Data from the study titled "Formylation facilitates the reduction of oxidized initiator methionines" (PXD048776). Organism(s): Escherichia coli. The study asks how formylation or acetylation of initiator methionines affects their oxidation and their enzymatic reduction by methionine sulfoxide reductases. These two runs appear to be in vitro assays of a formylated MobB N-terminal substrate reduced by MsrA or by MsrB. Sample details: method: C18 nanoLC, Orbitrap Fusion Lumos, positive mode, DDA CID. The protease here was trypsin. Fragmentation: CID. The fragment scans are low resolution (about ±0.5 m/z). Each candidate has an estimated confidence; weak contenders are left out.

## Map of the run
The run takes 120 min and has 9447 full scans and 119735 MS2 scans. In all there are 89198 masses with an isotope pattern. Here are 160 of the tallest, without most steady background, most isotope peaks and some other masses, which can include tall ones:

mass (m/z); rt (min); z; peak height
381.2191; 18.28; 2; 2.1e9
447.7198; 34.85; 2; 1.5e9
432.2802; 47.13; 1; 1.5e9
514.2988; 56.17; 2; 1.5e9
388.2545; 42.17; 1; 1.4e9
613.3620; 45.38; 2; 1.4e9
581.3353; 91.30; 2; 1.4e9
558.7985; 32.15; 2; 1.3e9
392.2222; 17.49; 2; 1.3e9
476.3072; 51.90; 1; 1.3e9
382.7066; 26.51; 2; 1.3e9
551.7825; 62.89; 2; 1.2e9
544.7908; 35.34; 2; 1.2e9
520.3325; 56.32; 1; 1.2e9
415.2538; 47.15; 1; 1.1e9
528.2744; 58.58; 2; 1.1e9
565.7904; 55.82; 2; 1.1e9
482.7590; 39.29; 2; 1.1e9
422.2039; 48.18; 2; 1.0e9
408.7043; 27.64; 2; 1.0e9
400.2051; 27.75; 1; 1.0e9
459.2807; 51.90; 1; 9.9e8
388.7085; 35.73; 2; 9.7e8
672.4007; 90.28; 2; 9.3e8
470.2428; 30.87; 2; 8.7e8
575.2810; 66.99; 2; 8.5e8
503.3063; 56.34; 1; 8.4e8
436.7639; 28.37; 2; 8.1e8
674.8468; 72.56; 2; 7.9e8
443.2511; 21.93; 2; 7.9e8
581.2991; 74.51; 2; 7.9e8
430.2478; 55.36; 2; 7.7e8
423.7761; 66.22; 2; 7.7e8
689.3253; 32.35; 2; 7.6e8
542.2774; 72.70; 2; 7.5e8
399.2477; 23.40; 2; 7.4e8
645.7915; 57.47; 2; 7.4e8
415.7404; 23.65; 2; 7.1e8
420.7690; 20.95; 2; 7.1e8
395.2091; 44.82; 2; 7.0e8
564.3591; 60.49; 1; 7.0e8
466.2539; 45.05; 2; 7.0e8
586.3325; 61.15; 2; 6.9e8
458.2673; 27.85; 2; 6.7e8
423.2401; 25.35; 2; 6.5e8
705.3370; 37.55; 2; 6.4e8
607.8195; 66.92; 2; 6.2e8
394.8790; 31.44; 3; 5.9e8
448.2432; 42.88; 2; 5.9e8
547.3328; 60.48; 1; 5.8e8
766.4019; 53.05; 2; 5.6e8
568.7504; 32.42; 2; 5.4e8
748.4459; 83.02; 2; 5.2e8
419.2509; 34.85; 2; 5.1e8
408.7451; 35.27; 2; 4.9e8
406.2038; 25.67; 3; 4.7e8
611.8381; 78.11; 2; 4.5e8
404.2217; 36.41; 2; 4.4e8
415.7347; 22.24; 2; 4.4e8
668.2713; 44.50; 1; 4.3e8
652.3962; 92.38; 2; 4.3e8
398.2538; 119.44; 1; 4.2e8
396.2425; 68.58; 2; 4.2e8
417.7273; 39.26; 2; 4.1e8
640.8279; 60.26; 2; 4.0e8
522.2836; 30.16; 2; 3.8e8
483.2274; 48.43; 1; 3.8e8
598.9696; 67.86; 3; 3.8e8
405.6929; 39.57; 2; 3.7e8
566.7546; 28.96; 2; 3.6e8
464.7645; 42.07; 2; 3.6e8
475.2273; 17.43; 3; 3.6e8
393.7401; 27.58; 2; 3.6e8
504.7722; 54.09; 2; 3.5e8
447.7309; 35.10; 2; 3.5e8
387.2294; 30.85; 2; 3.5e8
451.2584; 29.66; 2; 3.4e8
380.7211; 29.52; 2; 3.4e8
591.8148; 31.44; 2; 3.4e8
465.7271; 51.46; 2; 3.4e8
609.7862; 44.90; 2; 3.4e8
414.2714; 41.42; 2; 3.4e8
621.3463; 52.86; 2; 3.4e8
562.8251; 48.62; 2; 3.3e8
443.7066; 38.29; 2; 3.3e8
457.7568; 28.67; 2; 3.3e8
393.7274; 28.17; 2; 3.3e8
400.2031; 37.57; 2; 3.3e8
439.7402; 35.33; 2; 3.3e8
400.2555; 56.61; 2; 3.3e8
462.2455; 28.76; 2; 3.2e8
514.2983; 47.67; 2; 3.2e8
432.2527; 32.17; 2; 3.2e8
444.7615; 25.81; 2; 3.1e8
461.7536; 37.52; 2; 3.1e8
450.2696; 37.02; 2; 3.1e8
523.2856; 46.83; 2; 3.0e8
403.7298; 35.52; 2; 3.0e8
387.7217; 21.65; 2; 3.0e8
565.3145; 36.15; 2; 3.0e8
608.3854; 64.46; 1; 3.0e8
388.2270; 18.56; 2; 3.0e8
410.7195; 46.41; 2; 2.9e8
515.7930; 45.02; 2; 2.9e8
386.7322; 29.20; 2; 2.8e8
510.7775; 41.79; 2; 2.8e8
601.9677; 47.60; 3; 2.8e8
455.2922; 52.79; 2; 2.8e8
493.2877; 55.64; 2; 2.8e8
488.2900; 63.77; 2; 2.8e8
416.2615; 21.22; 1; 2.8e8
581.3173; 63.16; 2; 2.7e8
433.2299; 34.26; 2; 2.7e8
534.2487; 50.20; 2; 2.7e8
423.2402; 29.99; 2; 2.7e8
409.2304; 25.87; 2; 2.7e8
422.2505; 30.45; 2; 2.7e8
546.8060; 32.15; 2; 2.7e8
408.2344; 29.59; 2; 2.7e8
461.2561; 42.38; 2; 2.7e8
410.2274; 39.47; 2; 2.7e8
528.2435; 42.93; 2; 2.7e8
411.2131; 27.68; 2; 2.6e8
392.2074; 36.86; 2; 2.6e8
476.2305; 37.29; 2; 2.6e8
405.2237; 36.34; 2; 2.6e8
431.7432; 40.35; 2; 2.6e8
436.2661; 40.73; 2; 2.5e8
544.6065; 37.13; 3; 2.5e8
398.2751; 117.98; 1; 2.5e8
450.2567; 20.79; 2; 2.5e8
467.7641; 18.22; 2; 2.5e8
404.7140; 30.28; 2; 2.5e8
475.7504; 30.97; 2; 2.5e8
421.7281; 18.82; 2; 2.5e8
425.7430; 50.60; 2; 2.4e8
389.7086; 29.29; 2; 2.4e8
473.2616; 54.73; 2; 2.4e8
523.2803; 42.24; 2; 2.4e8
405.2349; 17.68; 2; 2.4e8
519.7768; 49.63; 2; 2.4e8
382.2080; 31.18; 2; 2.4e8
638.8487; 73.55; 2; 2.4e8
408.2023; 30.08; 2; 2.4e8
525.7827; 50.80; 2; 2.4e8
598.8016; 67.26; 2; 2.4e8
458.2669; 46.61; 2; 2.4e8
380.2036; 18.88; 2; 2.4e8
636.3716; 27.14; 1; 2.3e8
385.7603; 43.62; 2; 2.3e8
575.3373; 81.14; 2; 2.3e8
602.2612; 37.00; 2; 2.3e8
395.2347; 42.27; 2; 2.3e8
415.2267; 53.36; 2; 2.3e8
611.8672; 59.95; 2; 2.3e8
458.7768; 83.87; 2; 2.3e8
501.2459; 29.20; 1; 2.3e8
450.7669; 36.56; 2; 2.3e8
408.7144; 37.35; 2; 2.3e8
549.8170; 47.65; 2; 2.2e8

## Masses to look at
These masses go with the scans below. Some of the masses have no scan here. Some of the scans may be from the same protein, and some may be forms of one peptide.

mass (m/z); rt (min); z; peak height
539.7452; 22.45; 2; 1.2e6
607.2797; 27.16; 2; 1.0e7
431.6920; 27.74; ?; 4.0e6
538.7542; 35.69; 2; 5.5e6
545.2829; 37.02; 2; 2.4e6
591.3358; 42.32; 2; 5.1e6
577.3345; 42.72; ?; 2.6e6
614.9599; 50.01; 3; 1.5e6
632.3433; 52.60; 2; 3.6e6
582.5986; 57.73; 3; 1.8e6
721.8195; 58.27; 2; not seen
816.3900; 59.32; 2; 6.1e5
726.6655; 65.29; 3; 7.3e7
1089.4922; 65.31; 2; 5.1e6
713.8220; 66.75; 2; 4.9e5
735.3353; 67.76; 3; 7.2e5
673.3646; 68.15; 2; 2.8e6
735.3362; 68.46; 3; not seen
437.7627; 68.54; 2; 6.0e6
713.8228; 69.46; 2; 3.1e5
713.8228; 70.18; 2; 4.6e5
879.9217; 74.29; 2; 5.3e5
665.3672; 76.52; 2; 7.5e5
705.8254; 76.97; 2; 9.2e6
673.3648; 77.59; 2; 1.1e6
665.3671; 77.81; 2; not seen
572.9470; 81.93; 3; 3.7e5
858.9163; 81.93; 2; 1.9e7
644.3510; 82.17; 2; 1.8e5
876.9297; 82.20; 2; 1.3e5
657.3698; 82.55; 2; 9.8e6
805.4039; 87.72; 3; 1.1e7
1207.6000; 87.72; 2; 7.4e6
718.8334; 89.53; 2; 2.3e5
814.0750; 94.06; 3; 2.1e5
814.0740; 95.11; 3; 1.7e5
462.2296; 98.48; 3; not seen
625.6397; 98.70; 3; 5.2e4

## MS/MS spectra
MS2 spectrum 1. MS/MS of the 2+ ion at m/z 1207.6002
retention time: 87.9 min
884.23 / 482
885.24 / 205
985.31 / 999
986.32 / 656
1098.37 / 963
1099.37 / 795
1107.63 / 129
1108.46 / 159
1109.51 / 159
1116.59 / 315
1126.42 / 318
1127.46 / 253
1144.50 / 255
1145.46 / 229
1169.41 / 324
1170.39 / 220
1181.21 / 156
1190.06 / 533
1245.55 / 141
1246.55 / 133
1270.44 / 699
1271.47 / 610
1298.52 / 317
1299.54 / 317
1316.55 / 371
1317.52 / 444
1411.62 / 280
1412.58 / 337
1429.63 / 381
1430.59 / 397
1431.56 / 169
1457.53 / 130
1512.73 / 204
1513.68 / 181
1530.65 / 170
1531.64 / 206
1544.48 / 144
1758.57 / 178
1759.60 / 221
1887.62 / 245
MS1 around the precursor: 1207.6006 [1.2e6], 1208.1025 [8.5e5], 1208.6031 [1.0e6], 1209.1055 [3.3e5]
Assignments:
mz,ion
884.23,y8
885.24,y8 13C
985.31,y9
986.32,y9 13C
1098.37,y10
1099.37,y10 13C
1144.50,b12
1145.46,b12 13C
1169.41,y11
1170.39,y11 13C
1245.55,b13
1246.55,b13 13C
1270.44,y12
1271.47,y12 13C
1299.54,b14-NH3
1316.55,b14
1411.62,b15-H2O
1429.63,b15
1430.59,b15 13C
1512.73,b16-H2O
1530.65,b16
1758.57,y18
1759.60,y18 13C
Assignment: VTTIIQGGTSSVTALTGSTEESQF 90%
Source protein: Isocitrate lyase (aceA, P0A9G6)

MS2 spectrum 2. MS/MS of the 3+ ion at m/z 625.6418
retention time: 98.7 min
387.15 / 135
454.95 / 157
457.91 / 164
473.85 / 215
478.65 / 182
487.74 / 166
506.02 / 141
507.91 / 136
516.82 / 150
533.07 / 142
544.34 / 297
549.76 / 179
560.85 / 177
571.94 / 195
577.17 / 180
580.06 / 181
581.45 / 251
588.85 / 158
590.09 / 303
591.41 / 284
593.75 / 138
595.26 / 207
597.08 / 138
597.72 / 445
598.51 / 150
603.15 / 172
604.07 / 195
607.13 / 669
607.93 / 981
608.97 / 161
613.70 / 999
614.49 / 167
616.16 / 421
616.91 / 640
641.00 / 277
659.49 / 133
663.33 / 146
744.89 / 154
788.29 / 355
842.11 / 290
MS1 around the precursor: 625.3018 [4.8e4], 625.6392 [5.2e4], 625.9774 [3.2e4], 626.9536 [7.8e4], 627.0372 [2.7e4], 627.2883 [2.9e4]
Assignments:
mz,ion
387.15,y3
487.74,y8²⁺
544.34,y9²⁺ or b9²⁺
744.89,b13²⁺
788.29,y7 or b7
Assignment: DDESDLILWESNAIVR 90%
Source protein: Glutathione S-transferase GstB (gstB, P0ACA7)

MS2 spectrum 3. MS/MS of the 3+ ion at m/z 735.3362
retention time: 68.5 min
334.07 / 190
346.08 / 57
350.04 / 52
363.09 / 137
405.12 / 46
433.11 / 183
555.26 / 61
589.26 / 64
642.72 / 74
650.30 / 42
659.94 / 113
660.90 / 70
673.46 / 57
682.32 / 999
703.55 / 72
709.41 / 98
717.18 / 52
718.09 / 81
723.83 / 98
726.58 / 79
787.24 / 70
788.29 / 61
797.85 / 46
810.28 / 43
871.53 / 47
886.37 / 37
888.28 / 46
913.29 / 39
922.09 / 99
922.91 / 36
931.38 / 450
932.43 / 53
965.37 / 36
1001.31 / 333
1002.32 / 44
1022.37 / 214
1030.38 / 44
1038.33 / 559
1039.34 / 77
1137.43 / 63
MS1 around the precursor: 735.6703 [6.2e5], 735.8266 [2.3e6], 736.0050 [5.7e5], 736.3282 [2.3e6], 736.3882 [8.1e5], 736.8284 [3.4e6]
Assignments:
mz,ion
334.07,a3
555.26,y4-NH3
659.94,b11²⁺
709.41,b6 or b12²⁺
787.24,y7
797.85,y14²⁺
871.53,y15²⁺
886.37,y8
922.09,y16²⁺
Assignment: [Delta:H(2)C(2)]-DGYTFVSHQQEVGTGYFDK 35%
Source protein: Isocitrate lyase (aceA, P0A9G6), if the peptide is right

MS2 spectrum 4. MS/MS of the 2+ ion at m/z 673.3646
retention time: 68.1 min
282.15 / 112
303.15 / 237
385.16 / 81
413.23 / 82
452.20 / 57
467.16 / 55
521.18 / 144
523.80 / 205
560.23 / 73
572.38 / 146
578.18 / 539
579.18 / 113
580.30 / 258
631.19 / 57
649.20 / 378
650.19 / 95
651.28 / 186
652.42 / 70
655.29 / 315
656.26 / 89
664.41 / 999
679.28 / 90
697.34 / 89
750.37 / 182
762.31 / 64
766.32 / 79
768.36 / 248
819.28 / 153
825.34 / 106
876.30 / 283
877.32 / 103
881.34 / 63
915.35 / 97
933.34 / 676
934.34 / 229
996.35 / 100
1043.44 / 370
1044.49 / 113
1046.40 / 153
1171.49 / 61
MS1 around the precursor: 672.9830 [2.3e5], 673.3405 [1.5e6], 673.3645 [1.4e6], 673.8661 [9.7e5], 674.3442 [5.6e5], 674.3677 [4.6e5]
Assignments:
mz,ion
282.15,b3-H2O
303.15,y2
385.16,a4
413.23,b4
452.20,b5-H2O
467.16,y9²⁺
521.18,y3
523.80,y10²⁺
560.23,y4-H2O
578.18,y4
579.18,y4 13C
580.30,y11²⁺
631.19,y5-H2O
649.20,y5
650.19,y5 13C
664.41,parent-H2O²⁺
679.28,b8-H2O
697.34,b8
750.37,b9-H2O
762.31,y6
768.36,b9
819.28,y7
825.34,b10
876.30,y8
877.32,y8 13C
915.35,y9-H2O
933.34,y9
934.34,y9 13C
1043.44,b11
1044.49,b11 13C
1046.40,y10
1171.49,b12
Assignment: VSILGGGLAGW[Dioxidation]QR 90%
Source protein: 3-mercaptopyruvate sulfurtransferase (sseA, P31142)

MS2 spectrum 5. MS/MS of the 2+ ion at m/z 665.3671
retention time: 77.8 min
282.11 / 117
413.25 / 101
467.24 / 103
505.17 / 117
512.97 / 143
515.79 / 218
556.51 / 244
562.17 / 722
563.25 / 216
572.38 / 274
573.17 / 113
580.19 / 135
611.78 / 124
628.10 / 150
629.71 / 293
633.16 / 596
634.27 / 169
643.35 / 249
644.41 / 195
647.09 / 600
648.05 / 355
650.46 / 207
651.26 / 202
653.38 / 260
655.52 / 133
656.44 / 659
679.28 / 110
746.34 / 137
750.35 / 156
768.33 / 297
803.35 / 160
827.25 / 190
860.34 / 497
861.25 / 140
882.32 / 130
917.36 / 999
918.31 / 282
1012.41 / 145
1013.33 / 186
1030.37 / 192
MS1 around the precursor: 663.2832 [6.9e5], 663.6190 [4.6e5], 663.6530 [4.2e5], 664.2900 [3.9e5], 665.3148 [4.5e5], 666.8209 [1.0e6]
Relative to scan 4, the neutral mass is about 15.99 Da lighter. Recurring here: scan 4's b4 and b9. Moved by the same mass: scan 4's y3 to 505.17, y4 to 562.17, y5 to 633.16, y6 to 746.34, y7 to 803.35.
Assignments:
mz,ion
282.11,b3-H2O
413.25,b4
505.17,y3
515.79,y10²⁺
562.17,y4
563.25,y4 13C
572.38,y11²⁺
633.16,y5
634.27,y5 13C
656.44,parent-H2O²⁺
679.28,b8-H2O
746.34,y6
750.35,b9-H2O
768.33,b9
803.35,y7
860.34,y8
861.25,y8 13C
917.36,y9
918.31,y9 13C
1030.37,y10
Assignment: VSILGGGLAGW[Oxidation]QR 70%
Source protein: 3-mercaptopyruvate sulfurtransferase (sseA, P31142), if the peptide is right

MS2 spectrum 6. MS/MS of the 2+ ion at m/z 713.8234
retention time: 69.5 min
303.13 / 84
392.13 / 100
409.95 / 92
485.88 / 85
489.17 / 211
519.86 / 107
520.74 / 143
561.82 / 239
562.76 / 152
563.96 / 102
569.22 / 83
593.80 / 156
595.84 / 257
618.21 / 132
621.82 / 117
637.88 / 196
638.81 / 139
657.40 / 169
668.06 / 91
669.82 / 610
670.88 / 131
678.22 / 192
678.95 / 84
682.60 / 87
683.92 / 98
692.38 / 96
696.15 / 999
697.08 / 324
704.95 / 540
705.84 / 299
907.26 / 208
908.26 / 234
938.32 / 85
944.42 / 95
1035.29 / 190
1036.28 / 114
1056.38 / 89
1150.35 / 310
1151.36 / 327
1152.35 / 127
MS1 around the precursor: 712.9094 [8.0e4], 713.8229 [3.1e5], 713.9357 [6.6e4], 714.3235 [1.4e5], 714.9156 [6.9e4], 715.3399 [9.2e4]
Assignments:
mz,ion
303.13,y3
392.13,b3
489.17,y4
618.21,y5
657.40,y11²⁺
704.95,parent-H2O²⁺
907.26,y7
938.32,b8
1035.29,y9
1036.28,y9 13C
1150.35,y10
Assignment: LYDGAW[Oxidation]SEWGAR 75%
Source protein: 3-mercaptopyruvate sulfurtransferase (sseA, P31142), if the peptide is right

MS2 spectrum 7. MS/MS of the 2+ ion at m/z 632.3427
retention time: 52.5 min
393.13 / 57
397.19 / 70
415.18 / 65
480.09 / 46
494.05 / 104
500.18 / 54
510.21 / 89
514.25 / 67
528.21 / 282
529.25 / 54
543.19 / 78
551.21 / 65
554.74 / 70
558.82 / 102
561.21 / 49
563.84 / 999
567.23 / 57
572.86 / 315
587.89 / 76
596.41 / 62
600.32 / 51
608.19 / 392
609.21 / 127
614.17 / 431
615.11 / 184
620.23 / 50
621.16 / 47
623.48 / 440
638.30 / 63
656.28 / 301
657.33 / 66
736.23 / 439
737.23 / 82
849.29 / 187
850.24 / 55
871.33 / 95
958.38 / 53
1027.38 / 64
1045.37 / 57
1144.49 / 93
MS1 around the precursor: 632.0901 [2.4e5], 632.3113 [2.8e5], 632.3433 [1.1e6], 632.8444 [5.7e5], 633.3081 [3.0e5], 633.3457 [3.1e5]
Assignments:
mz,ion
393.13,y4
397.19,b4-H2O
415.18,b4
494.05,y5
500.18,a5
510.21,b5-H2O
528.21,b5
529.25,b5 13C
551.21,y6
608.19,y7
609.21,y7 13C
623.48,parent-H2O²⁺
638.30,b6-H2O
656.28,b6
657.33,b6 13C
736.23,y8
737.23,y8 13C
849.29,y9
850.24,y9 13C
871.33,b9
958.38,b10
1027.38,b11-H2O
1144.49,b12
Assignment: VTTIIQGGTSSVT 99%
Source protein: Isocitrate lyase (aceA, P0A9G6)

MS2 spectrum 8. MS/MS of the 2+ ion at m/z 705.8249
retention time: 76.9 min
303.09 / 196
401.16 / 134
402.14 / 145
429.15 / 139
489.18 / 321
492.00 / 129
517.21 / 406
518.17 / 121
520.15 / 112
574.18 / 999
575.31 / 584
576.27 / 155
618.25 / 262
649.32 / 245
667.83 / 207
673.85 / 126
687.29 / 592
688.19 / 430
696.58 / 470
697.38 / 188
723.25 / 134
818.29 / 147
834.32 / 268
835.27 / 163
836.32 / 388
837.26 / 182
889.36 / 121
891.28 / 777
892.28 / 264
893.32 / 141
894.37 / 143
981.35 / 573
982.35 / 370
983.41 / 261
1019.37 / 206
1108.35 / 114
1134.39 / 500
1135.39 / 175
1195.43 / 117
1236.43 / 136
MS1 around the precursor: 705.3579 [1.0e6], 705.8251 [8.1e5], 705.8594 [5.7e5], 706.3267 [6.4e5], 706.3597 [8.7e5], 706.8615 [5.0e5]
Assignments:
mz,ion
303.09,y3
489.18,y4
520.15,b5
618.25,y5
649.32,y11²⁺
696.58,parent-H2O²⁺
891.28,y7
892.28,y7 13C
894.37,a8
1019.37,y9
1108.35,b9
1134.39,y10
1135.39,y10 13C
1236.43,b11
Assignment: LYDGAWSEWGAR 99%
Source protein: 3-mercaptopyruvate sulfurtransferase (sseA, P31142)

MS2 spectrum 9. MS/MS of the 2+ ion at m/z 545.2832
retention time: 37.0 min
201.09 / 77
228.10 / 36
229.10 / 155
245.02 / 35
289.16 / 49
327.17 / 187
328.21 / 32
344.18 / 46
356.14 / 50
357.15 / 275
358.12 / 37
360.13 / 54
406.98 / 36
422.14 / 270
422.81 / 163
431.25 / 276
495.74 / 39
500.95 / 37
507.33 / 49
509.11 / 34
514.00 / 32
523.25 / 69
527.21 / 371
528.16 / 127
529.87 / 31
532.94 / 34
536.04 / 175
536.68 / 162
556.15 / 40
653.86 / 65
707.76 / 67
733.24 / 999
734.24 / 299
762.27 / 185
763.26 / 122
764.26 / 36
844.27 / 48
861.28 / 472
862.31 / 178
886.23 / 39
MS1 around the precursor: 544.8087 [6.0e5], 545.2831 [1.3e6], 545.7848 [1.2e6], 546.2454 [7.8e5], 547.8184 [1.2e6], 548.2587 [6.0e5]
Assignments:
mz,ion
229.10,b2
289.16,y3
357.15,b3
358.12,b3 13C
360.13,y4
431.25,y8²⁺
495.74,y9²⁺
507.33,y5
536.04,parent-H2O²⁺
733.24,y7
734.24,y7 13C
861.28,y8
862.31,y8 13C
Assignment: VQ[Deamidated]QPEFAAAK 95%
Source protein: Isocitrate lyase (aceA, P0A9G6)

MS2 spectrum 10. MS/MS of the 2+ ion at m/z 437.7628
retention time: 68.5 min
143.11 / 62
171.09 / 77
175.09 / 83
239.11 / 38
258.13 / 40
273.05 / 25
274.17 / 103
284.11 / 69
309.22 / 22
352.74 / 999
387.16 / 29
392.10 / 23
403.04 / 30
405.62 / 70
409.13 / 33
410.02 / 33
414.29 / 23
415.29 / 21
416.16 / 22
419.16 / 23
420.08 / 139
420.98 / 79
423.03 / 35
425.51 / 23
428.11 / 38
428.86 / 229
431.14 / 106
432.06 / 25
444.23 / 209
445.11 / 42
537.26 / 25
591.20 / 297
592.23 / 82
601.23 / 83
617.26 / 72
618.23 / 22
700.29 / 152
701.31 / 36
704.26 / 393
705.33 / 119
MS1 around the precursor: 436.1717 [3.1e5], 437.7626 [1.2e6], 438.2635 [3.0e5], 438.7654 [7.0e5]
Assignments:
mz,ion
143.11,a2
171.09,b2
175.09,y1
274.17,y2
284.11,b3
352.74,y6²⁺
387.16,y3
409.13,y7²⁺
428.86,parent-H2O²⁺
431.14,b4
432.06,b4 13C
444.23,y4
445.11,y4 13C
591.20,y5
592.23,y5 13C
601.23,b6
700.29,b7
701.31,b7 13C
704.26,y6
705.33,y6 13C
Assignment: GILM[Oxidation]GLVR 99%
Source protein: Glutathione S-transferase GstB (gstB, P0ACA7)

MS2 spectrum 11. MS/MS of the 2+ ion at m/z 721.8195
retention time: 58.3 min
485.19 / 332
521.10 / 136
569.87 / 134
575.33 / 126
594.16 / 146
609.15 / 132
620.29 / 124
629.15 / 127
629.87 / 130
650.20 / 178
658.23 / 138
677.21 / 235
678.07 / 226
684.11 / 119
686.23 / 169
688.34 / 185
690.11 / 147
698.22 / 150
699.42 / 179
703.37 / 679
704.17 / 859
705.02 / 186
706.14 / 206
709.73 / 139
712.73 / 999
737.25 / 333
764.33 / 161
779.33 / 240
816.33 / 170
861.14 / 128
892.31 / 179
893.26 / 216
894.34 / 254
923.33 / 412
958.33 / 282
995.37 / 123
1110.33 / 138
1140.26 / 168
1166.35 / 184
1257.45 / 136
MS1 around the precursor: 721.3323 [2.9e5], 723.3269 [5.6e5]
Compared with scan 8, the neutral mass is about 31.99 Da heavier. Shifted by that mass: scan 8's b9 to 1140.26, y4 to 521.10, y5 to 650.20, y7 to 923.33, y10 to 1166.35.
Assignments:
mz,ion
521.10,y4
650.20,y5
706.14,b6
712.73,parent-H2O²⁺
737.25,y6
894.34,a8
923.33,y7
1140.26,b9
1166.35,y10
Assignment: LYDGAWSEW[Dioxidation]GAR 90%
Source protein: 3-mercaptopyruvate sulfurtransferase (sseA, P31142)

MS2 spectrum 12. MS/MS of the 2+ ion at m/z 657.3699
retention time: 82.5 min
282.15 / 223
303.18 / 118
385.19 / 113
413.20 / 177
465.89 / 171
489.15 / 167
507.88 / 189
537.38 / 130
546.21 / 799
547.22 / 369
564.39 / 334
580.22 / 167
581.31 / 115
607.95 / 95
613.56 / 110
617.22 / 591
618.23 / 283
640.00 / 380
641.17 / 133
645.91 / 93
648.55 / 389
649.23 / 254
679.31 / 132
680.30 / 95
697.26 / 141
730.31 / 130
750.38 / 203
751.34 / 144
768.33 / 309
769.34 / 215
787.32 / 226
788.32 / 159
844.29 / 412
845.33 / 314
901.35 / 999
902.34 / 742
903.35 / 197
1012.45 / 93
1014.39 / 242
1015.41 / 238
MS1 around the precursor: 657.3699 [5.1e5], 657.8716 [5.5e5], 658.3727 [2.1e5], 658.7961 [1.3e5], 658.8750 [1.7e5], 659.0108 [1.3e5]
Compared with scan 4, the neutral mass is about 31.99 Da lighter. Shared peaks include that scan's b4, b8, b9 and y2. Moved by the same mass: scan 4's y3 to 489.15, y4 to 546.21, y5 to 617.22, y6 to 730.31, y7 to 787.32.
Assignments:
mz,ion
282.15,b3-H2O
303.18,y2
385.19,a4
413.20,b4
489.15,y3
507.88,y10²⁺
546.21,y4
547.22,y4 13C
564.39,y11²⁺
607.95,y12²⁺
617.22,y5
618.23,y5 13C
648.55,parent-H2O²⁺
679.31,b8-H2O
697.26,b8
730.31,y6
750.38,b9-H2O
768.33,b9
787.32,y7
844.29,y8
901.35,y9
902.34,y9 13C
1014.39,y10
Assignment: VSILGGGLAGWQR 99%
Source protein: 3-mercaptopyruvate sulfurtransferase (sseA, P31142)

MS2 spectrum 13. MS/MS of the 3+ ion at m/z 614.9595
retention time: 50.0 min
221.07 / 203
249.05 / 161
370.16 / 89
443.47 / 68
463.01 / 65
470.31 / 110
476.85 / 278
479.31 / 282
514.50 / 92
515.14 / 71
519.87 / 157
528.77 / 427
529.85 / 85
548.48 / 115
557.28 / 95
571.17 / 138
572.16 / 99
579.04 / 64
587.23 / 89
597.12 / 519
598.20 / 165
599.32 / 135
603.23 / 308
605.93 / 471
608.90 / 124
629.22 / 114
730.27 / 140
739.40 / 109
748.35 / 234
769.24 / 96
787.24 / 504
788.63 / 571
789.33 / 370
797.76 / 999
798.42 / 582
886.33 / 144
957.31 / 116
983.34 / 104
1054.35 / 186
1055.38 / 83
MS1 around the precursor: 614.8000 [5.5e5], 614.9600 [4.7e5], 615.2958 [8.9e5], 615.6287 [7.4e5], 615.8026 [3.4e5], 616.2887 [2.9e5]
Assignments:
mz,ion
221.07,a2
249.05,b2
443.47,y8²⁺
470.31,b8-H2O²⁺ or y12³⁺
479.31,b8²⁺
519.87,b9-H2O²⁺
528.77,b9²⁺
557.28,b10²⁺
608.90,parent-H2O³⁺
629.22,y5
730.27,y6
739.40,y13-H2O²⁺
748.35,y13²⁺
769.24,y7-H2O
787.24,y7
797.76,y14²⁺
886.33,y8
957.31,b8
Assignment: TFVSHQQEVGTGYFDK 90%
Source protein: Isocitrate lyase (aceA, P0A9G6)

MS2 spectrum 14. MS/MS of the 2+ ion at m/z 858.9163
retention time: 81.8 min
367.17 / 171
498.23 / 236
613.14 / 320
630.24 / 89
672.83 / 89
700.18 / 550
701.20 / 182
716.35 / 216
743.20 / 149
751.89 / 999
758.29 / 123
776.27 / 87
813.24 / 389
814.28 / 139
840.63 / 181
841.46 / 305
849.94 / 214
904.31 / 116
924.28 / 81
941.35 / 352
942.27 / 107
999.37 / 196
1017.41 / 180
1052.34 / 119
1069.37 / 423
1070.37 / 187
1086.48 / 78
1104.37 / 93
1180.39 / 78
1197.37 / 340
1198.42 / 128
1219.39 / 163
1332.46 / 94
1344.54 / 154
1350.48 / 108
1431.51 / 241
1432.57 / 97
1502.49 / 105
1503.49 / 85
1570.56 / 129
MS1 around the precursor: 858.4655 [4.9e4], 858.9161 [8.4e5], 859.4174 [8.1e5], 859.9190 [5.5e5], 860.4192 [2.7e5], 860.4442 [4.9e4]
Assignments:
mz,ion
367.17,y3
498.23,y4
613.14,y5
630.24,b6-H2O
672.83,y11²⁺
700.18,y6
701.20,y6 13C
716.35,y12²⁺
751.89,y13²⁺
758.29,b7-H2O
776.27,b7
813.24,y7
814.28,y7 13C
849.94,parent-H2O²⁺
904.31,b8
924.28,y8-NH3
941.35,y8
942.27,y8 13C
999.37,b9-H2O
1017.41,b9
1052.34,y9-NH3
1069.37,y9
1070.37,y9 13C
1086.48,b10-H2O
1104.37,b10
1180.39,y10-NH3
1197.37,y10
1198.42,y10 13C
1219.39,b11
1332.46,b12-H2O
1344.54,y11
1350.48,b12
1431.51,y12
1432.57,y12 13C
1502.49,y13
1503.49,y13 13C
1570.56,b14
Assignment: TIASFQQQLSDMGYK 99%
Source protein: Isocitrate lyase (aceA, P0A9G6)

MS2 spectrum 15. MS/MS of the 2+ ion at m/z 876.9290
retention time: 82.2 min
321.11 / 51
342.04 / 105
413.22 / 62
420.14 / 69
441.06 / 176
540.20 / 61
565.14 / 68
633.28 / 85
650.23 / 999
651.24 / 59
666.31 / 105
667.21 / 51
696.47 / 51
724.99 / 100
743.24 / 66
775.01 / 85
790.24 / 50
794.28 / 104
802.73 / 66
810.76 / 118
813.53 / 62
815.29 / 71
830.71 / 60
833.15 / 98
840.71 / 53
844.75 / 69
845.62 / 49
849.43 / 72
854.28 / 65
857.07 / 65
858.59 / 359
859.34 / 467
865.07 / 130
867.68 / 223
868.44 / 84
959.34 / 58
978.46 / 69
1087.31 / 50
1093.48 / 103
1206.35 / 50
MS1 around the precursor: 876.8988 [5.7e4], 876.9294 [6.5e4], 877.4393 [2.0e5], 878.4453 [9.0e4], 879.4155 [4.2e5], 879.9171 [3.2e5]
Assignments:
mz,ion
565.14,y4
666.31,y5
667.21,y5 13C
775.01,b7
794.28,y6
810.76,y13-H2O²⁺
865.07,y7
867.68,parent-H2O²⁺
959.34,b9
978.46,y8
1087.31,b10
1093.48,y9
1206.35,y10
Assignment: GGW[Oxidation]TELDLAQTNYLR 70%
Source protein: Ribosomal large subunit pseudouridine synthase B (rluB, Q8X4Q8), if the peptide is right

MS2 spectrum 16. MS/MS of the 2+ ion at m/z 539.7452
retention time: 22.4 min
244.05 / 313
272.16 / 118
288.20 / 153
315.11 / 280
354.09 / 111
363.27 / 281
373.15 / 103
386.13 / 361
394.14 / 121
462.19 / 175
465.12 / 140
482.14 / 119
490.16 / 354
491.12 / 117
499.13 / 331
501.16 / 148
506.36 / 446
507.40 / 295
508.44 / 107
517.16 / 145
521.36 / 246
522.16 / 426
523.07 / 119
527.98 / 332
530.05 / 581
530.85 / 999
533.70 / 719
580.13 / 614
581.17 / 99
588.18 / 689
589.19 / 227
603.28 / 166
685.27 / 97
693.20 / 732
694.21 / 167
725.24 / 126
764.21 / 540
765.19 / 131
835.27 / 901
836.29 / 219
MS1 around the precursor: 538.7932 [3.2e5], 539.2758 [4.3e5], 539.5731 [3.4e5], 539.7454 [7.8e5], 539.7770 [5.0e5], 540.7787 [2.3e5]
Assignments:
mz,ion
244.05,b2
315.11,b3
386.13,b4
394.14,y3
465.12,y4
482.14,b5-NH3 or y9²⁺
499.13,b5
530.85,parent-H2O²⁺
580.13,y5
581.17,y5 13C
685.27,b7
693.20,y6
694.21,y6 13C
764.21,y7
765.19,y7 13C
835.27,y8
836.29,y8 13C
Assignment: DQAAIDASC[Carbamidomethyl]K 99%
Source protein: Glutathione S-transferase GstB (gstB, P0ACA7)

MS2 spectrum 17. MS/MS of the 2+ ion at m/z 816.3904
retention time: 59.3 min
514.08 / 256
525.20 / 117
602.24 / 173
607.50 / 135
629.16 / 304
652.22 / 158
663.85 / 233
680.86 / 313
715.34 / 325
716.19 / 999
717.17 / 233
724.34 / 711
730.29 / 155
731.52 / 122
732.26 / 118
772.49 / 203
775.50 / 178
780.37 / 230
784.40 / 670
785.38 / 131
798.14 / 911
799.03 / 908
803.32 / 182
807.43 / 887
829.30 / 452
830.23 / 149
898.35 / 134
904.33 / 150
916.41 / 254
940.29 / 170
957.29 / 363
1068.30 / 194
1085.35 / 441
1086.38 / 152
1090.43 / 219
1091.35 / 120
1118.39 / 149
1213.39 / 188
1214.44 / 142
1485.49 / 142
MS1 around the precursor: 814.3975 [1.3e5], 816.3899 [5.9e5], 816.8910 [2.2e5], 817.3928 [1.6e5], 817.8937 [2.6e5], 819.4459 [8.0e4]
Assignments:
mz,ion
514.08,y4
607.50,y10²⁺
629.16,y5
680.86,y11²⁺
715.34,y12-H2O²⁺
716.19,y6
717.17,y6 13C
724.34,y12²⁺
803.32,b7
807.43,parent-H2O²⁺
829.30,y7
830.23,y7 13C
898.35,b8-H2O
916.41,b8
940.29,y8-NH3
957.29,y8
1068.30,y9-NH3
1085.35,y9
1086.38,y9 13C
1090.43,a10
1118.39,b10
1213.39,y10
1214.44,y10 13C
1485.49,b13
Assignment: IASFQQQLSDM[Oxidation]GYK 99%
Source protein: Isocitrate lyase (aceA, P0A9G6)

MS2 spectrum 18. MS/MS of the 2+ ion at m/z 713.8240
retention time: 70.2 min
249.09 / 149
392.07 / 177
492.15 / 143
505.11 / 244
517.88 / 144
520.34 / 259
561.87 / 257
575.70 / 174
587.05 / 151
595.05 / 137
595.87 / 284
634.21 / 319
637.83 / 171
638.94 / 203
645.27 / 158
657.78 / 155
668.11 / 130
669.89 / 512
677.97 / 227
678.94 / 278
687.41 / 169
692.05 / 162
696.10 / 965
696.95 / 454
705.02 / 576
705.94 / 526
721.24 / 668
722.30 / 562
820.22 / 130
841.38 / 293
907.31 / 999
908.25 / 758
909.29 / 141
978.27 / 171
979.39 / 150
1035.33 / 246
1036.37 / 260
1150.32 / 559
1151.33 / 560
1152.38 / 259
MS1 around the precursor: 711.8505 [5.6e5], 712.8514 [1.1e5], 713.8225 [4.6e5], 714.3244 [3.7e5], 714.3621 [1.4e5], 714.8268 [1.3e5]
Against scan 8, this peptide measures about 16.00 Da heavier. Shifted by that mass: scan 8's y4 to 505.11, y5 to 634.21, y7 to 907.31, y9 to 1035.33, y10 to 1150.32.
Assignments:
mz,ion
249.09,a2
392.07,b3
492.15,a5
505.11,y4
575.70,y10²⁺
634.21,y5
705.02,parent-H2O²⁺
721.24,y6
907.31,y7
978.27,y8
1035.33,y9
1150.32,y10
Assignment: LYDGAWSEW[Oxidation]GAR 70%
Source protein: 3-mercaptopyruvate sulfurtransferase (sseA, P31142), if the peptide is right

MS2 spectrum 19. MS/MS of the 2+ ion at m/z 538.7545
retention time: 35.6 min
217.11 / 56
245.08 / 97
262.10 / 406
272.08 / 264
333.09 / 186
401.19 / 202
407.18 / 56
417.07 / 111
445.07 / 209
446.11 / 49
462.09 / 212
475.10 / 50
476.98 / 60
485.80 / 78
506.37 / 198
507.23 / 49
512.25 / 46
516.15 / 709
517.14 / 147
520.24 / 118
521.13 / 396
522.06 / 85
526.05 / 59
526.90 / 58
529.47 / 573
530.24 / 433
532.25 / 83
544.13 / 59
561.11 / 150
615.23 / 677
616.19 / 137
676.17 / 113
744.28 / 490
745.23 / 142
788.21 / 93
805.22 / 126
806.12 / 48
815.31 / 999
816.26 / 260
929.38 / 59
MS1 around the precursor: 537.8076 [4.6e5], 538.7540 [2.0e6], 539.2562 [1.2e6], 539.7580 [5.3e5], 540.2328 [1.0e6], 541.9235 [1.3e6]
Assignments:
mz,ion
245.08,b2-NH3
262.10,b2
272.08,y2
333.09,b3
401.19,y3
445.07,b4-NH3
446.11,b4-NH3 13C
462.09,b4
516.15,y4
517.14,y4 13C
529.47,parent-H2O²⁺
544.13,b5-NH3
561.11,b5
615.23,y5
616.19,y5 13C
676.17,b6
744.28,y6
745.23,y6 13C
788.21,b7-NH3
805.22,b7
806.12,b7 13C
815.31,y7
816.26,y7 13C
929.38,y8
Assignment: FNAEVDEPR 99%
Source protein: 3-mercaptopyruvate sulfurtransferase (sseA, P31142)

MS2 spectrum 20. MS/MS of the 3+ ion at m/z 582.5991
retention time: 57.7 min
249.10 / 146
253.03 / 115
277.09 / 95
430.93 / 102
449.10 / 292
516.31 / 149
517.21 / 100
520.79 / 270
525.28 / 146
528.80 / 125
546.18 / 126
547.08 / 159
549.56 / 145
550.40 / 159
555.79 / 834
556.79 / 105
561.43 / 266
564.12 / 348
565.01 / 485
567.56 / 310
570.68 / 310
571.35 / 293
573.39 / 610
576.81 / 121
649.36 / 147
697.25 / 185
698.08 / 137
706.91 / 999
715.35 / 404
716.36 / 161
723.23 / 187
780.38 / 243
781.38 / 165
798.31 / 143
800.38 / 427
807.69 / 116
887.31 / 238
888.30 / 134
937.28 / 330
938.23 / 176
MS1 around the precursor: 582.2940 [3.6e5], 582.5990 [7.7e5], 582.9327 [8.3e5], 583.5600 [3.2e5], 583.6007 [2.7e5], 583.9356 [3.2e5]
Assignments:
mz,ion
249.10,y4²⁺
449.10,b3
516.31,b8-H2O²⁺
520.79,y9²⁺ or y13³⁺
525.28,b8²⁺
576.81,parent-H2O³⁺
649.36,y11²⁺
697.25,y6
706.91,y12²⁺
798.31,y7
Assignment: WM[Oxidation]DWANQTLSNAHR 99%
Source protein: Glutathione S-transferase GstB (gstB, P0ACA7)

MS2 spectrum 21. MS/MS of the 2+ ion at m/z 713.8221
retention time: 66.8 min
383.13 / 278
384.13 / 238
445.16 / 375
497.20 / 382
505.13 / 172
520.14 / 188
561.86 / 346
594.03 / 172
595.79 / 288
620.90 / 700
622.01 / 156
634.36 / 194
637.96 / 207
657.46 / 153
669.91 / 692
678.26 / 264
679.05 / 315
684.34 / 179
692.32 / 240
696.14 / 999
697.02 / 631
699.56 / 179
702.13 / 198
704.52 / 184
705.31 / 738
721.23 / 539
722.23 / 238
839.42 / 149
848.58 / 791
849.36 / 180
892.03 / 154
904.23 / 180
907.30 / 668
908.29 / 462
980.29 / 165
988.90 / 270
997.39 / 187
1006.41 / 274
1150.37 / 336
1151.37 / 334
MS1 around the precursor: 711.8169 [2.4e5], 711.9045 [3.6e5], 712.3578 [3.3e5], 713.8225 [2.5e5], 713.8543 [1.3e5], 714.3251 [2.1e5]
Relative to scan 8, this peptide measures about 15.99 Da heavier. The peaks in common include that scan's b5. Moved by the same mass, divided by the ion's charge: scan 8's y4 to 505.13, y5 to 634.36, y7 to 907.30, y10 to 1150.37, y11²⁺ to 657.46.
Assignments:
mz,ion
505.13,y4
520.14,b5
634.36,y5
657.46,y11²⁺
678.26,a6
721.23,y6
722.23,y6 13C
904.23,b8-H2O
907.30,y7
908.29,y7 13C
1150.37,y10
Assignment: LYDGAWSEW[Oxidation]GAR 65%
Source protein: 3-mercaptopyruvate sulfurtransferase (sseA, P31142), if the peptide is right

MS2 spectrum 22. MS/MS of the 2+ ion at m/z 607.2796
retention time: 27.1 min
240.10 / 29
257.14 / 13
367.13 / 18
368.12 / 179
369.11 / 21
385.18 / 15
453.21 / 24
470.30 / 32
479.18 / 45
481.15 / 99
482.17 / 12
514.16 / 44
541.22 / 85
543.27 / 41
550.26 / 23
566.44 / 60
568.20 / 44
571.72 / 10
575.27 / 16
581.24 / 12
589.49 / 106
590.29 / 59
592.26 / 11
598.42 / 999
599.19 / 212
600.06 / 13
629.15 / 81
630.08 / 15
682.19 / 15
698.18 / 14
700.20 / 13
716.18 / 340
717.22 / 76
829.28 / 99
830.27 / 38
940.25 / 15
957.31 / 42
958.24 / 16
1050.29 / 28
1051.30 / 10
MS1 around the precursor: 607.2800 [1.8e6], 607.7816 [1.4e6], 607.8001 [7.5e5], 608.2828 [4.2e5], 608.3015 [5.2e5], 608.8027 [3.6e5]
Against scan 17, the neutral mass is about 418.22 Da lighter. The peaks in common include scan 17's y4, y5, y6, y7 and y8. Shifted by that mass: that scan's b10 to 700.20 (b6 here).
Assignments:
mz,ion
240.10,b2-NH3
368.12,b3-NH3
369.11,b3-NH3 13C
479.18,y8²⁺
481.15,b4-NH3
482.17,b4-NH3 13C
514.16,y4
543.27,y9²⁺
568.20,b5-NH3
598.42,parent-H2O²⁺
629.15,y5
630.08,y5 13C
682.19,b6-H2O
700.20,b6
716.18,y6
717.22,y6 13C
829.28,y7
957.31,y8
958.24,y8 13C
1050.29,b9-NH3
1051.30,b9-NH3 13C
Assignment: QQQLSDM[Oxidation]GYK 99%
Source protein: Isocitrate lyase (aceA, P0A9G6)

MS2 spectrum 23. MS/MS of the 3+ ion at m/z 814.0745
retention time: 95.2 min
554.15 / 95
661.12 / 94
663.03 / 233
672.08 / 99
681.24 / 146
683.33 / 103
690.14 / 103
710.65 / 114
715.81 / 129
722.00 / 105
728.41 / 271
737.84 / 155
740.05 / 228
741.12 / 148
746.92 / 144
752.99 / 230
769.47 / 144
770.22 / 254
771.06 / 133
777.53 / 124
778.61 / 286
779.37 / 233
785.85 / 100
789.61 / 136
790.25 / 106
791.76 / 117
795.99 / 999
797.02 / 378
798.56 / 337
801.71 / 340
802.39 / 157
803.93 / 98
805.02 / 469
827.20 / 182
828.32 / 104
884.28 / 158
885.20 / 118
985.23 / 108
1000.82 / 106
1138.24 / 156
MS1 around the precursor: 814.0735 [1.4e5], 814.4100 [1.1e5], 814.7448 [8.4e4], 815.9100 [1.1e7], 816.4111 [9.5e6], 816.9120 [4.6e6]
Assignments:
mz,ion
554.15,b5
672.08,b14²⁺
728.41,b15²⁺
740.05,y6
798.56,b17-H2O²⁺
827.20,y7
828.32,y7 13C
884.28,y8
985.23,y9
1138.24,b23²⁺
Assignment: [Delta:H(2)C(2)]-VTTIIQGGTSSVTALTGSTEESQF 25%
Source protein: Isocitrate lyase (aceA, P0A9G6), if the peptide is right

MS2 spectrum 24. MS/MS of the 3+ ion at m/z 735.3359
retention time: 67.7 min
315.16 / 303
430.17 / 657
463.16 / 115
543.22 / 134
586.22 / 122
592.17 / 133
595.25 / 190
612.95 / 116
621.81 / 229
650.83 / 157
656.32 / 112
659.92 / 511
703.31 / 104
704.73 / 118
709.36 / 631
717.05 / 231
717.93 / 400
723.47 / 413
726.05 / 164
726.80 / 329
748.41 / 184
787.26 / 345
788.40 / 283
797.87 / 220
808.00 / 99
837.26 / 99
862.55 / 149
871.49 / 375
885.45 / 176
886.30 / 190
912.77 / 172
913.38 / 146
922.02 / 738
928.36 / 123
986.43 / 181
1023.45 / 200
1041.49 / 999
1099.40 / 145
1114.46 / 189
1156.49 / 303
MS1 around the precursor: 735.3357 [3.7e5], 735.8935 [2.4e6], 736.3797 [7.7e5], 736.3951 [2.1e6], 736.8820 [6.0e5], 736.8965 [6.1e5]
Against scan 13, this peptide measures about 361.13 Da heavier. Recurring here: that scan's y7, y8, y13²⁺ and y14²⁺. Shifted by that mass, divided by the ion's charge: that scan's b8²⁺ to 659.92 (b11²⁺ here).
Assignments:
mz,ion
315.16,y5²⁺
463.16,b4
586.22,b10-H2O²⁺
592.17,b5-H2O
595.25,b10²⁺
650.83,b11-H2O²⁺
659.92,b11²⁺
704.73,y12²⁺
709.36,b12²⁺ or b6
748.41,y13²⁺
787.26,y7
797.87,y14²⁺
808.00,b15-H2O²⁺
862.55,y15-H2O²⁺
871.49,y15²⁺
886.30,y8
922.02,y16²⁺
Assignment: [Delta:H(2)C(2)]-DGYTFVSHQQEVGTGYFDK 85%
Source protein: Isocitrate lyase (aceA, P0A9G6)

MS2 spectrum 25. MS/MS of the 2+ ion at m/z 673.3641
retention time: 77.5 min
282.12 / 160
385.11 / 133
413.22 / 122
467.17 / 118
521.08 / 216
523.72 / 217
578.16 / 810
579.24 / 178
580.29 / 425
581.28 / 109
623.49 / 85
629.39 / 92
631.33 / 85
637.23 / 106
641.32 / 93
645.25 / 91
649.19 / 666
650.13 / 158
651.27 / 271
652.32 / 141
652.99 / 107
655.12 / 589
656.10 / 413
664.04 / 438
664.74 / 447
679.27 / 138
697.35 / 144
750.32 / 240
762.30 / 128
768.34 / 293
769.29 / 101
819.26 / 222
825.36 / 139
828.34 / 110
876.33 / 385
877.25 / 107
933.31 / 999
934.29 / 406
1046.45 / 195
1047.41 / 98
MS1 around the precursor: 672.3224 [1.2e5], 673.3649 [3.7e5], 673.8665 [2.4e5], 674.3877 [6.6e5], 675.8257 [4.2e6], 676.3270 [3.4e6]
Same precursor as scan 4, but 9 min later. Shared peaks include that scan's y6, y7, y8, y9, y9²⁺, y10, y10²⁺ and y11²⁺.
Assignments:
mz,ion
282.12,b3-H2O
385.11,a4
413.22,b4
467.17,y9²⁺
521.08,y3
523.72,y10²⁺
578.16,y4
579.24,y4 13C
580.29,y11²⁺
649.19,y5
650.13,y5 13C
664.74,parent-H2O²⁺
679.27,b8-H2O
697.35,b8
750.32,b9-H2O
762.30,y6
768.34,b9
769.29,b9 13C
819.26,y7
825.36,b10
876.33,y8
877.25,y8 13C
933.31,y9
934.29,y9 13C
1046.45,y10
1047.41,y10 13C
Assignment: VSILGGGLAGW[Dioxidation]QR 85%
Source protein: 3-mercaptopyruvate sulfurtransferase (sseA, P31142)

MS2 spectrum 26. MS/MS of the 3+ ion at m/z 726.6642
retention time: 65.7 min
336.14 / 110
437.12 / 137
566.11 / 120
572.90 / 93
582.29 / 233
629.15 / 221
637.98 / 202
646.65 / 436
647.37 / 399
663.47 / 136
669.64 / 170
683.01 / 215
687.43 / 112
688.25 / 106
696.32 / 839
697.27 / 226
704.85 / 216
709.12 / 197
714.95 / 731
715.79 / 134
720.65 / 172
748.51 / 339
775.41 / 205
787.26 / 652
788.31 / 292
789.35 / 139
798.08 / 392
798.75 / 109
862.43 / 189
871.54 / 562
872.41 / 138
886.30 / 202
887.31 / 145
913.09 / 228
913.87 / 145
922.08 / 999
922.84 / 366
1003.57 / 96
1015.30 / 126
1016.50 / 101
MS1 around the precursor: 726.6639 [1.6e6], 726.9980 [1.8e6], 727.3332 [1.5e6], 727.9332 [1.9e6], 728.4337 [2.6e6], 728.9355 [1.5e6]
Against scan 24, the neutral mass is about 26.02 Da lighter. Shared peaks include that scan's y7, y8, y12²⁺, y13²⁺, y14²⁺, y15²⁺ and y16²⁺. Shifted by that mass, divided by the ion's charge: that scan's b4 to 437.12, b10²⁺ to 582.29, b11²⁺ to 646.65.
Assignments:
mz,ion
336.14,b3
437.12,b4
566.11,b5-H2O
582.29,b10²⁺
629.15,y5
646.65,b11²⁺
683.01,b6
687.43,b12-H2O²⁺
696.32,b12²⁺
704.85,y12²⁺
720.65,parent-H2O³⁺
748.51,y13²⁺
775.41,b14²⁺
787.26,y7
788.31,y7 13C
798.08,y14²⁺
871.54,y15²⁺
886.30,y8
887.31,y8 13C
922.08,y16²⁺
1003.57,y17²⁺
1015.30,y9
Assignment: DGYTFVSHQQEVGTGYFDK 99%
Source protein: Isocitrate lyase (aceA, P0A9G6)

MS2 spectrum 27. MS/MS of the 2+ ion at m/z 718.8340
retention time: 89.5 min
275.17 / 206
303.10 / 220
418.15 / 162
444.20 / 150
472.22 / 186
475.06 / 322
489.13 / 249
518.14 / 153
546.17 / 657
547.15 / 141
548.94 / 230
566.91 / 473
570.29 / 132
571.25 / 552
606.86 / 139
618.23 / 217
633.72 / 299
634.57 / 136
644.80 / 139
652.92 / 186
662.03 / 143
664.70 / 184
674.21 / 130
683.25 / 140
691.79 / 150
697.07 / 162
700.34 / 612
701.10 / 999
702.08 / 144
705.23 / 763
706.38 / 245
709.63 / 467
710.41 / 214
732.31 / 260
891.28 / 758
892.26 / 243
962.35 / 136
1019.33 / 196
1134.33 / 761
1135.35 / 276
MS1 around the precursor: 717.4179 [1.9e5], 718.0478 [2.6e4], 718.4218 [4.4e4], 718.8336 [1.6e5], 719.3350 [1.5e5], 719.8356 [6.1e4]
Compared with scan 8, this peptide measures about 26.02 Da heavier. Shared peaks include scan 8's y4, y5, y7, y9 and y10. Shifted by that mass: that scan's b5 to 546.17.
Assignments:
mz,ion
275.17,a2
303.10,y3 or b2
418.15,b3
472.22,y4-NH3
475.06,b4
489.13,y4
518.14,a5
546.17,b5
547.15,b5 13C
618.23,y5
705.23,y6
706.38,y6 13C
709.63,parent-H2O²⁺
732.31,b6
891.28,y7
892.26,y7 13C
962.35,y8
1019.33,y9
1134.33,y10
1135.35,y10 13C
Assignment: [Delta:H(2)C(2)]-LYDGAWSEWGAR 85%
Source protein: 3-mercaptopyruvate sulfurtransferase (sseA, P31142)

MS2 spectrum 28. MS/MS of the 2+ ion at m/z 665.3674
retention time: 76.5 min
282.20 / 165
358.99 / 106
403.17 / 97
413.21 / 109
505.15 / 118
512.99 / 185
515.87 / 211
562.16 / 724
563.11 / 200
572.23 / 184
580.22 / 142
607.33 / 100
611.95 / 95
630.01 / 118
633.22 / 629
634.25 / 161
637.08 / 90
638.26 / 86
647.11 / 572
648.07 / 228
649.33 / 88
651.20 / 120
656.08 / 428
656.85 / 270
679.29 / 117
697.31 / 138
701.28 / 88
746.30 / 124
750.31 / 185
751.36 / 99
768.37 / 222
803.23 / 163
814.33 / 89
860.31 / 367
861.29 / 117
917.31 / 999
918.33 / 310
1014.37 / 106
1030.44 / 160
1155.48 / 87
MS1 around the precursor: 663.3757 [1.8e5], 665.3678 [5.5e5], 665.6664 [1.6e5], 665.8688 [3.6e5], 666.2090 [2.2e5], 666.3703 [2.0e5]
Compared with scan 12, this peptide measures about 15.99 Da heavier. Recurring here: scan 12's b4, b8 and b9. Moved by the same mass: scan 12's y3 to 505.15, y4 to 562.16, y5 to 633.22, y6 to 746.30, y7 to 803.23.
Assignments:
mz,ion
282.20,b3-H2O
413.21,b4
505.15,y3
515.87,y10²⁺
562.16,y4
563.11,y4 13C
572.23,y11²⁺
633.22,y5
634.25,y5 13C
656.08,parent-H2O²⁺
679.29,b8-H2O
697.31,b8
746.30,y6
750.31,b9-H2O
751.36,b9-H2O 13C
768.37,b9
803.23,y7
860.31,y8
861.29,y8 13C
917.31,y9
918.33,y9 13C
1030.44,y10
1155.48,b12
Assignment: VSILGGGLAGW[Oxidation]QR 75%
Source protein: 3-mercaptopyruvate sulfurtransferase (sseA, P31142), if the peptide is right

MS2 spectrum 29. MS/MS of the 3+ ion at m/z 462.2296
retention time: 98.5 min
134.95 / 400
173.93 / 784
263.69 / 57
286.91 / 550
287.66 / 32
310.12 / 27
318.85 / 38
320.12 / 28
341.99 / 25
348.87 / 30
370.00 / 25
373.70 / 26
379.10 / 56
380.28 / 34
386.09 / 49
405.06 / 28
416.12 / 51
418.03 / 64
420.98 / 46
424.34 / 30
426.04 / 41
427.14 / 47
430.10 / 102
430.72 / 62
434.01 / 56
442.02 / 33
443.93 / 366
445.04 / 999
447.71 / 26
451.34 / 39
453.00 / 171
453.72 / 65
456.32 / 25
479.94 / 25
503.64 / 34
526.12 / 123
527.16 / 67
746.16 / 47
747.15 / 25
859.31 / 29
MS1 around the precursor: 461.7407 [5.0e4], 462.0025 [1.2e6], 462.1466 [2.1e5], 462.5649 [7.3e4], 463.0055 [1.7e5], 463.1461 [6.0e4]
Assignments:
mz,ion
373.70,b7²⁺
379.10,y3
430.10,b8²⁺
503.64,b9²⁺
526.12,y4
746.16,b7
747.15,b7 13C
859.31,b8
Assignment: TTDELDAIFFGR 90%
Source protein: 3-mercaptopyruvate sulfurtransferase (sseA, P31142)

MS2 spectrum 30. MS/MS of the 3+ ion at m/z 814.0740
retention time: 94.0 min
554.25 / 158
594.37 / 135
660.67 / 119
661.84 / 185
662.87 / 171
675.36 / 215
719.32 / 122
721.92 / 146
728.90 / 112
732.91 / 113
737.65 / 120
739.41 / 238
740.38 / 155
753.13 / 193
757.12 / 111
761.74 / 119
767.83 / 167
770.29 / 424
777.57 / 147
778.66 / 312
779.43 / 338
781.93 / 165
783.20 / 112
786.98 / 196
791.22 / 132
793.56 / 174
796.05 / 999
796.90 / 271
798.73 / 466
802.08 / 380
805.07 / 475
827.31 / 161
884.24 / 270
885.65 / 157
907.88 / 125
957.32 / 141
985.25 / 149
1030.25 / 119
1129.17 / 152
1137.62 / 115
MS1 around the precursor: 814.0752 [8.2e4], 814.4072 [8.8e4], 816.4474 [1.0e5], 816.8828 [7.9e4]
Assignments:
mz,ion
554.25,b5
739.41,b7
778.66,b16²⁺
798.73,b17-H2O²⁺
827.31,y7
884.24,y8
985.25,y9
1129.17,b23-H2O²⁺
Assignment: [Delta:H(2)C(2)]-VTTIIQGGTSSVTALTGSTEESQF 35%
Source protein: Isocitrate lyase (aceA, P0A9G6), if the peptide is right

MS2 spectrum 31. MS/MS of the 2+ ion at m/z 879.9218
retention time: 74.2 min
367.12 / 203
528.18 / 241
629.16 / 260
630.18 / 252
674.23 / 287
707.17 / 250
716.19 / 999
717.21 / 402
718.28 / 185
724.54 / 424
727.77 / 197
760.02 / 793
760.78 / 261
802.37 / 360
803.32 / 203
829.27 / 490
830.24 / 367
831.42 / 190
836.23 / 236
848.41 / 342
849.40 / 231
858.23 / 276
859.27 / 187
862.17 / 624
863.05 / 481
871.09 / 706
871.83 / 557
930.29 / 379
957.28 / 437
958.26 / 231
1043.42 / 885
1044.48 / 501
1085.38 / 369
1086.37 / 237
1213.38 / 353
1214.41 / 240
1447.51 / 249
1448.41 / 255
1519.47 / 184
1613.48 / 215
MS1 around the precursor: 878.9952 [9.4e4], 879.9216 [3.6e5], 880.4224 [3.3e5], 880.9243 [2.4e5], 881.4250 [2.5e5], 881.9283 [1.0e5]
Against scan 17, this peptide measures about 127.06 Da heavier. Recurring here: scan 17's y5, y6, y7, y8, y9, y10 and y12²⁺. Shifted by that mass: scan 17's b7 to 930.29 (b8 here), b8 to 1043.42 (b9 here).
Assignments:
mz,ion
367.12,y3
528.18,b5-H2O
629.16,y5
674.23,b6
716.19,y6
717.21,y6 13C
724.54,y12²⁺
760.02,y13²⁺
802.37,b7
803.32,b7 13C
829.27,y7
871.09,parent-H2O²⁺
871.83,parent-NH3²⁺
930.29,b8
957.28,y8
958.26,y8 13C
1043.42,b9
1044.48,b9 13C
1085.38,y9
1086.37,y9 13C
1213.38,y10
1214.41,y10 13C
1447.51,y12
1448.41,y12 13C
Assignment: [Delta:H(2)C(2)]-TIASFQQQLSDM[Oxidation]GYK 80%
Source protein: Isocitrate lyase (aceA, P0A9G6), if the peptide is right

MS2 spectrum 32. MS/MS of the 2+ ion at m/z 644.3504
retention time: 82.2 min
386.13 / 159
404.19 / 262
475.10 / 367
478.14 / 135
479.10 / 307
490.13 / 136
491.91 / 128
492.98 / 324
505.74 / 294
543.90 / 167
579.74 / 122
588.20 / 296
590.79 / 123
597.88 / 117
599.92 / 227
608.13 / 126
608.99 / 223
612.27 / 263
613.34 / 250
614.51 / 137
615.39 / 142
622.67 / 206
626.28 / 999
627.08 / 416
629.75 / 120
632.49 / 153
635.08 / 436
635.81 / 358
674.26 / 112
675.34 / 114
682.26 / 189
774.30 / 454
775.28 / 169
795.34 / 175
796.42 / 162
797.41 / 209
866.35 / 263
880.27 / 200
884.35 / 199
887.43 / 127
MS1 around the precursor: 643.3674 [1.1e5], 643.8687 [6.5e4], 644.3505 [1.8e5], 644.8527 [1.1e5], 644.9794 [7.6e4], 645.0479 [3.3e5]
Assignments:
mz,ion
386.13,y3-H2O
404.19,y3
475.10,y4
579.74,y10²⁺
588.20,y5
635.08,parent-H2O²⁺
682.26,b6-H2O
774.30,y6
775.28,y6 13C
795.34,b7-H2O
866.35,b8-H2O
884.35,b8
887.43,y7
Assignment: EALSLWLAEQK 99%
Source protein: Uncharacterized protein YebG (yebG, P0ACZ1)

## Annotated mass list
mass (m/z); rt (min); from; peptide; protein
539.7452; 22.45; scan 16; DQAAIDASC[Carbamidomethyl]K; gstB
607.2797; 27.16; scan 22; QQQLSDM[Oxidation]GYK; aceA
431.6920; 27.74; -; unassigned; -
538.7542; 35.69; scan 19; FNAEVDEPR; sseA
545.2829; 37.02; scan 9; VQ[Deamidated]QPEFAAAK; aceA
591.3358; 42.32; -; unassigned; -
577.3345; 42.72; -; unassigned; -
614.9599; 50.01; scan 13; TFVSHQQEVGTGYFDK; aceA
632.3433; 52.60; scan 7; VTTIIQGGTSSVT; aceA
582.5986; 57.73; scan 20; WM[Oxidation]DWANQTLSNAHR; gstB
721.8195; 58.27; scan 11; LYDGAWSEW[Dioxidation]GAR; sseA
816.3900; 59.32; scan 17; IASFQQQLSDM[Oxidation]GYK; aceA
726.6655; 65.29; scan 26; DGYTFVSHQQEVGTGYFDK; aceA
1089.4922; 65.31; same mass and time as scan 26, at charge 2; DGYTFVSHQQEVGTGYFDK; aceA
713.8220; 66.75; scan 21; LYDGAWSEW[Oxidation]GAR (uncertain); sseA, if the peptide is right
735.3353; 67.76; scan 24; [Delta:H(2)C(2)]-DGYTFVSHQQEVGTGYFDK; aceA
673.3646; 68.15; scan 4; VSILGGGLAGW[Dioxidation]QR; sseA
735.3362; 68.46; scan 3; [Delta:H(2)C(2)]-DGYTFVSHQQEVGTGYFDK (only a guess); aceA, if the peptide is right
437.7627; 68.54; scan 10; GILM[Oxidation]GLVR; gstB
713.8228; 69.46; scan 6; LYDGAW[Oxidation]SEWGAR (uncertain); sseA, if the peptide is right
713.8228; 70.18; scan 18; LYDGAWSEW[Oxidation]GAR (uncertain); sseA, if the peptide is right
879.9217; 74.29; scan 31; [Delta:H(2)C(2)]-TIASFQQQLSDM[Oxidation]GYK (uncertain); aceA, if the peptide is right
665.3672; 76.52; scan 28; VSILGGGLAGW[Oxidation]QR (uncertain); sseA, if the peptide is right
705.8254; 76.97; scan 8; LYDGAWSEWGAR; sseA
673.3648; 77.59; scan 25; VSILGGGLAGW[Dioxidation]QR; sseA
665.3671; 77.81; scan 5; VSILGGGLAGW[Oxidation]QR (uncertain); sseA, if the peptide is right
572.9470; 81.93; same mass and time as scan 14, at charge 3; TIASFQQQLSDMGYK; aceA
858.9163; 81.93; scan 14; TIASFQQQLSDMGYK; aceA
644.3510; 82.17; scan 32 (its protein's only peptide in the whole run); EALSLWLAEQK; yebG (rests on one peptide)
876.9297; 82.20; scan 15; GGW[Oxidation]TELDLAQTNYLR (uncertain); rluB, if the peptide is right
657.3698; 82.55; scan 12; VSILGGGLAGWQR; sseA
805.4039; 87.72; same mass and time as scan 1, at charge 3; VTTIIQGGTSSVTALTGSTEESQF; aceA
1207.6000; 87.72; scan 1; VTTIIQGGTSSVTALTGSTEESQF; aceA
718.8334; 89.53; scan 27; [Delta:H(2)C(2)]-LYDGAWSEWGAR; sseA
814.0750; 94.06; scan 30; [Delta:H(2)C(2)]-VTTIIQGGTSSVTALTGSTEESQF (only a guess); aceA, if the peptide is right
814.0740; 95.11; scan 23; [Delta:H(2)C(2)]-VTTIIQGGTSSVTALTGSTEESQF (only a guess); aceA, if the peptide is right
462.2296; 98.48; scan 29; TTDELDAIFFGR; sseA
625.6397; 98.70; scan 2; DDESDLILWESNAIVR; gstB

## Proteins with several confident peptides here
- Scans 1, 7, 9, 13, 14, 17, 22, 24 and 26: 8 peptides of Isocitrate lyase (aceA, P0A9G6). These scans cover residues 332-346 and 382-434 of its 434 residues. Scans 3, 23, 30 and 31 may belong here too.
- Scans 2, 10, 16 and 20: 4 peptides of Glutathione S-transferase GstB (gstB, P0ACA7). These scans cover residues 58-73, 98-119 and 126-135 of its 208 residues.
- Scans 4, 8, 11, 12, 19, 25, 27 and 29: 4 peptides of 3-mercaptopyruvate sulfurtransferase (sseA, P31142). These scans cover residues 116-128, 180-188, 215-226 and 261-272 of its 281 residues. Scans 5, 6, 18, 21 and 28 may belong here too.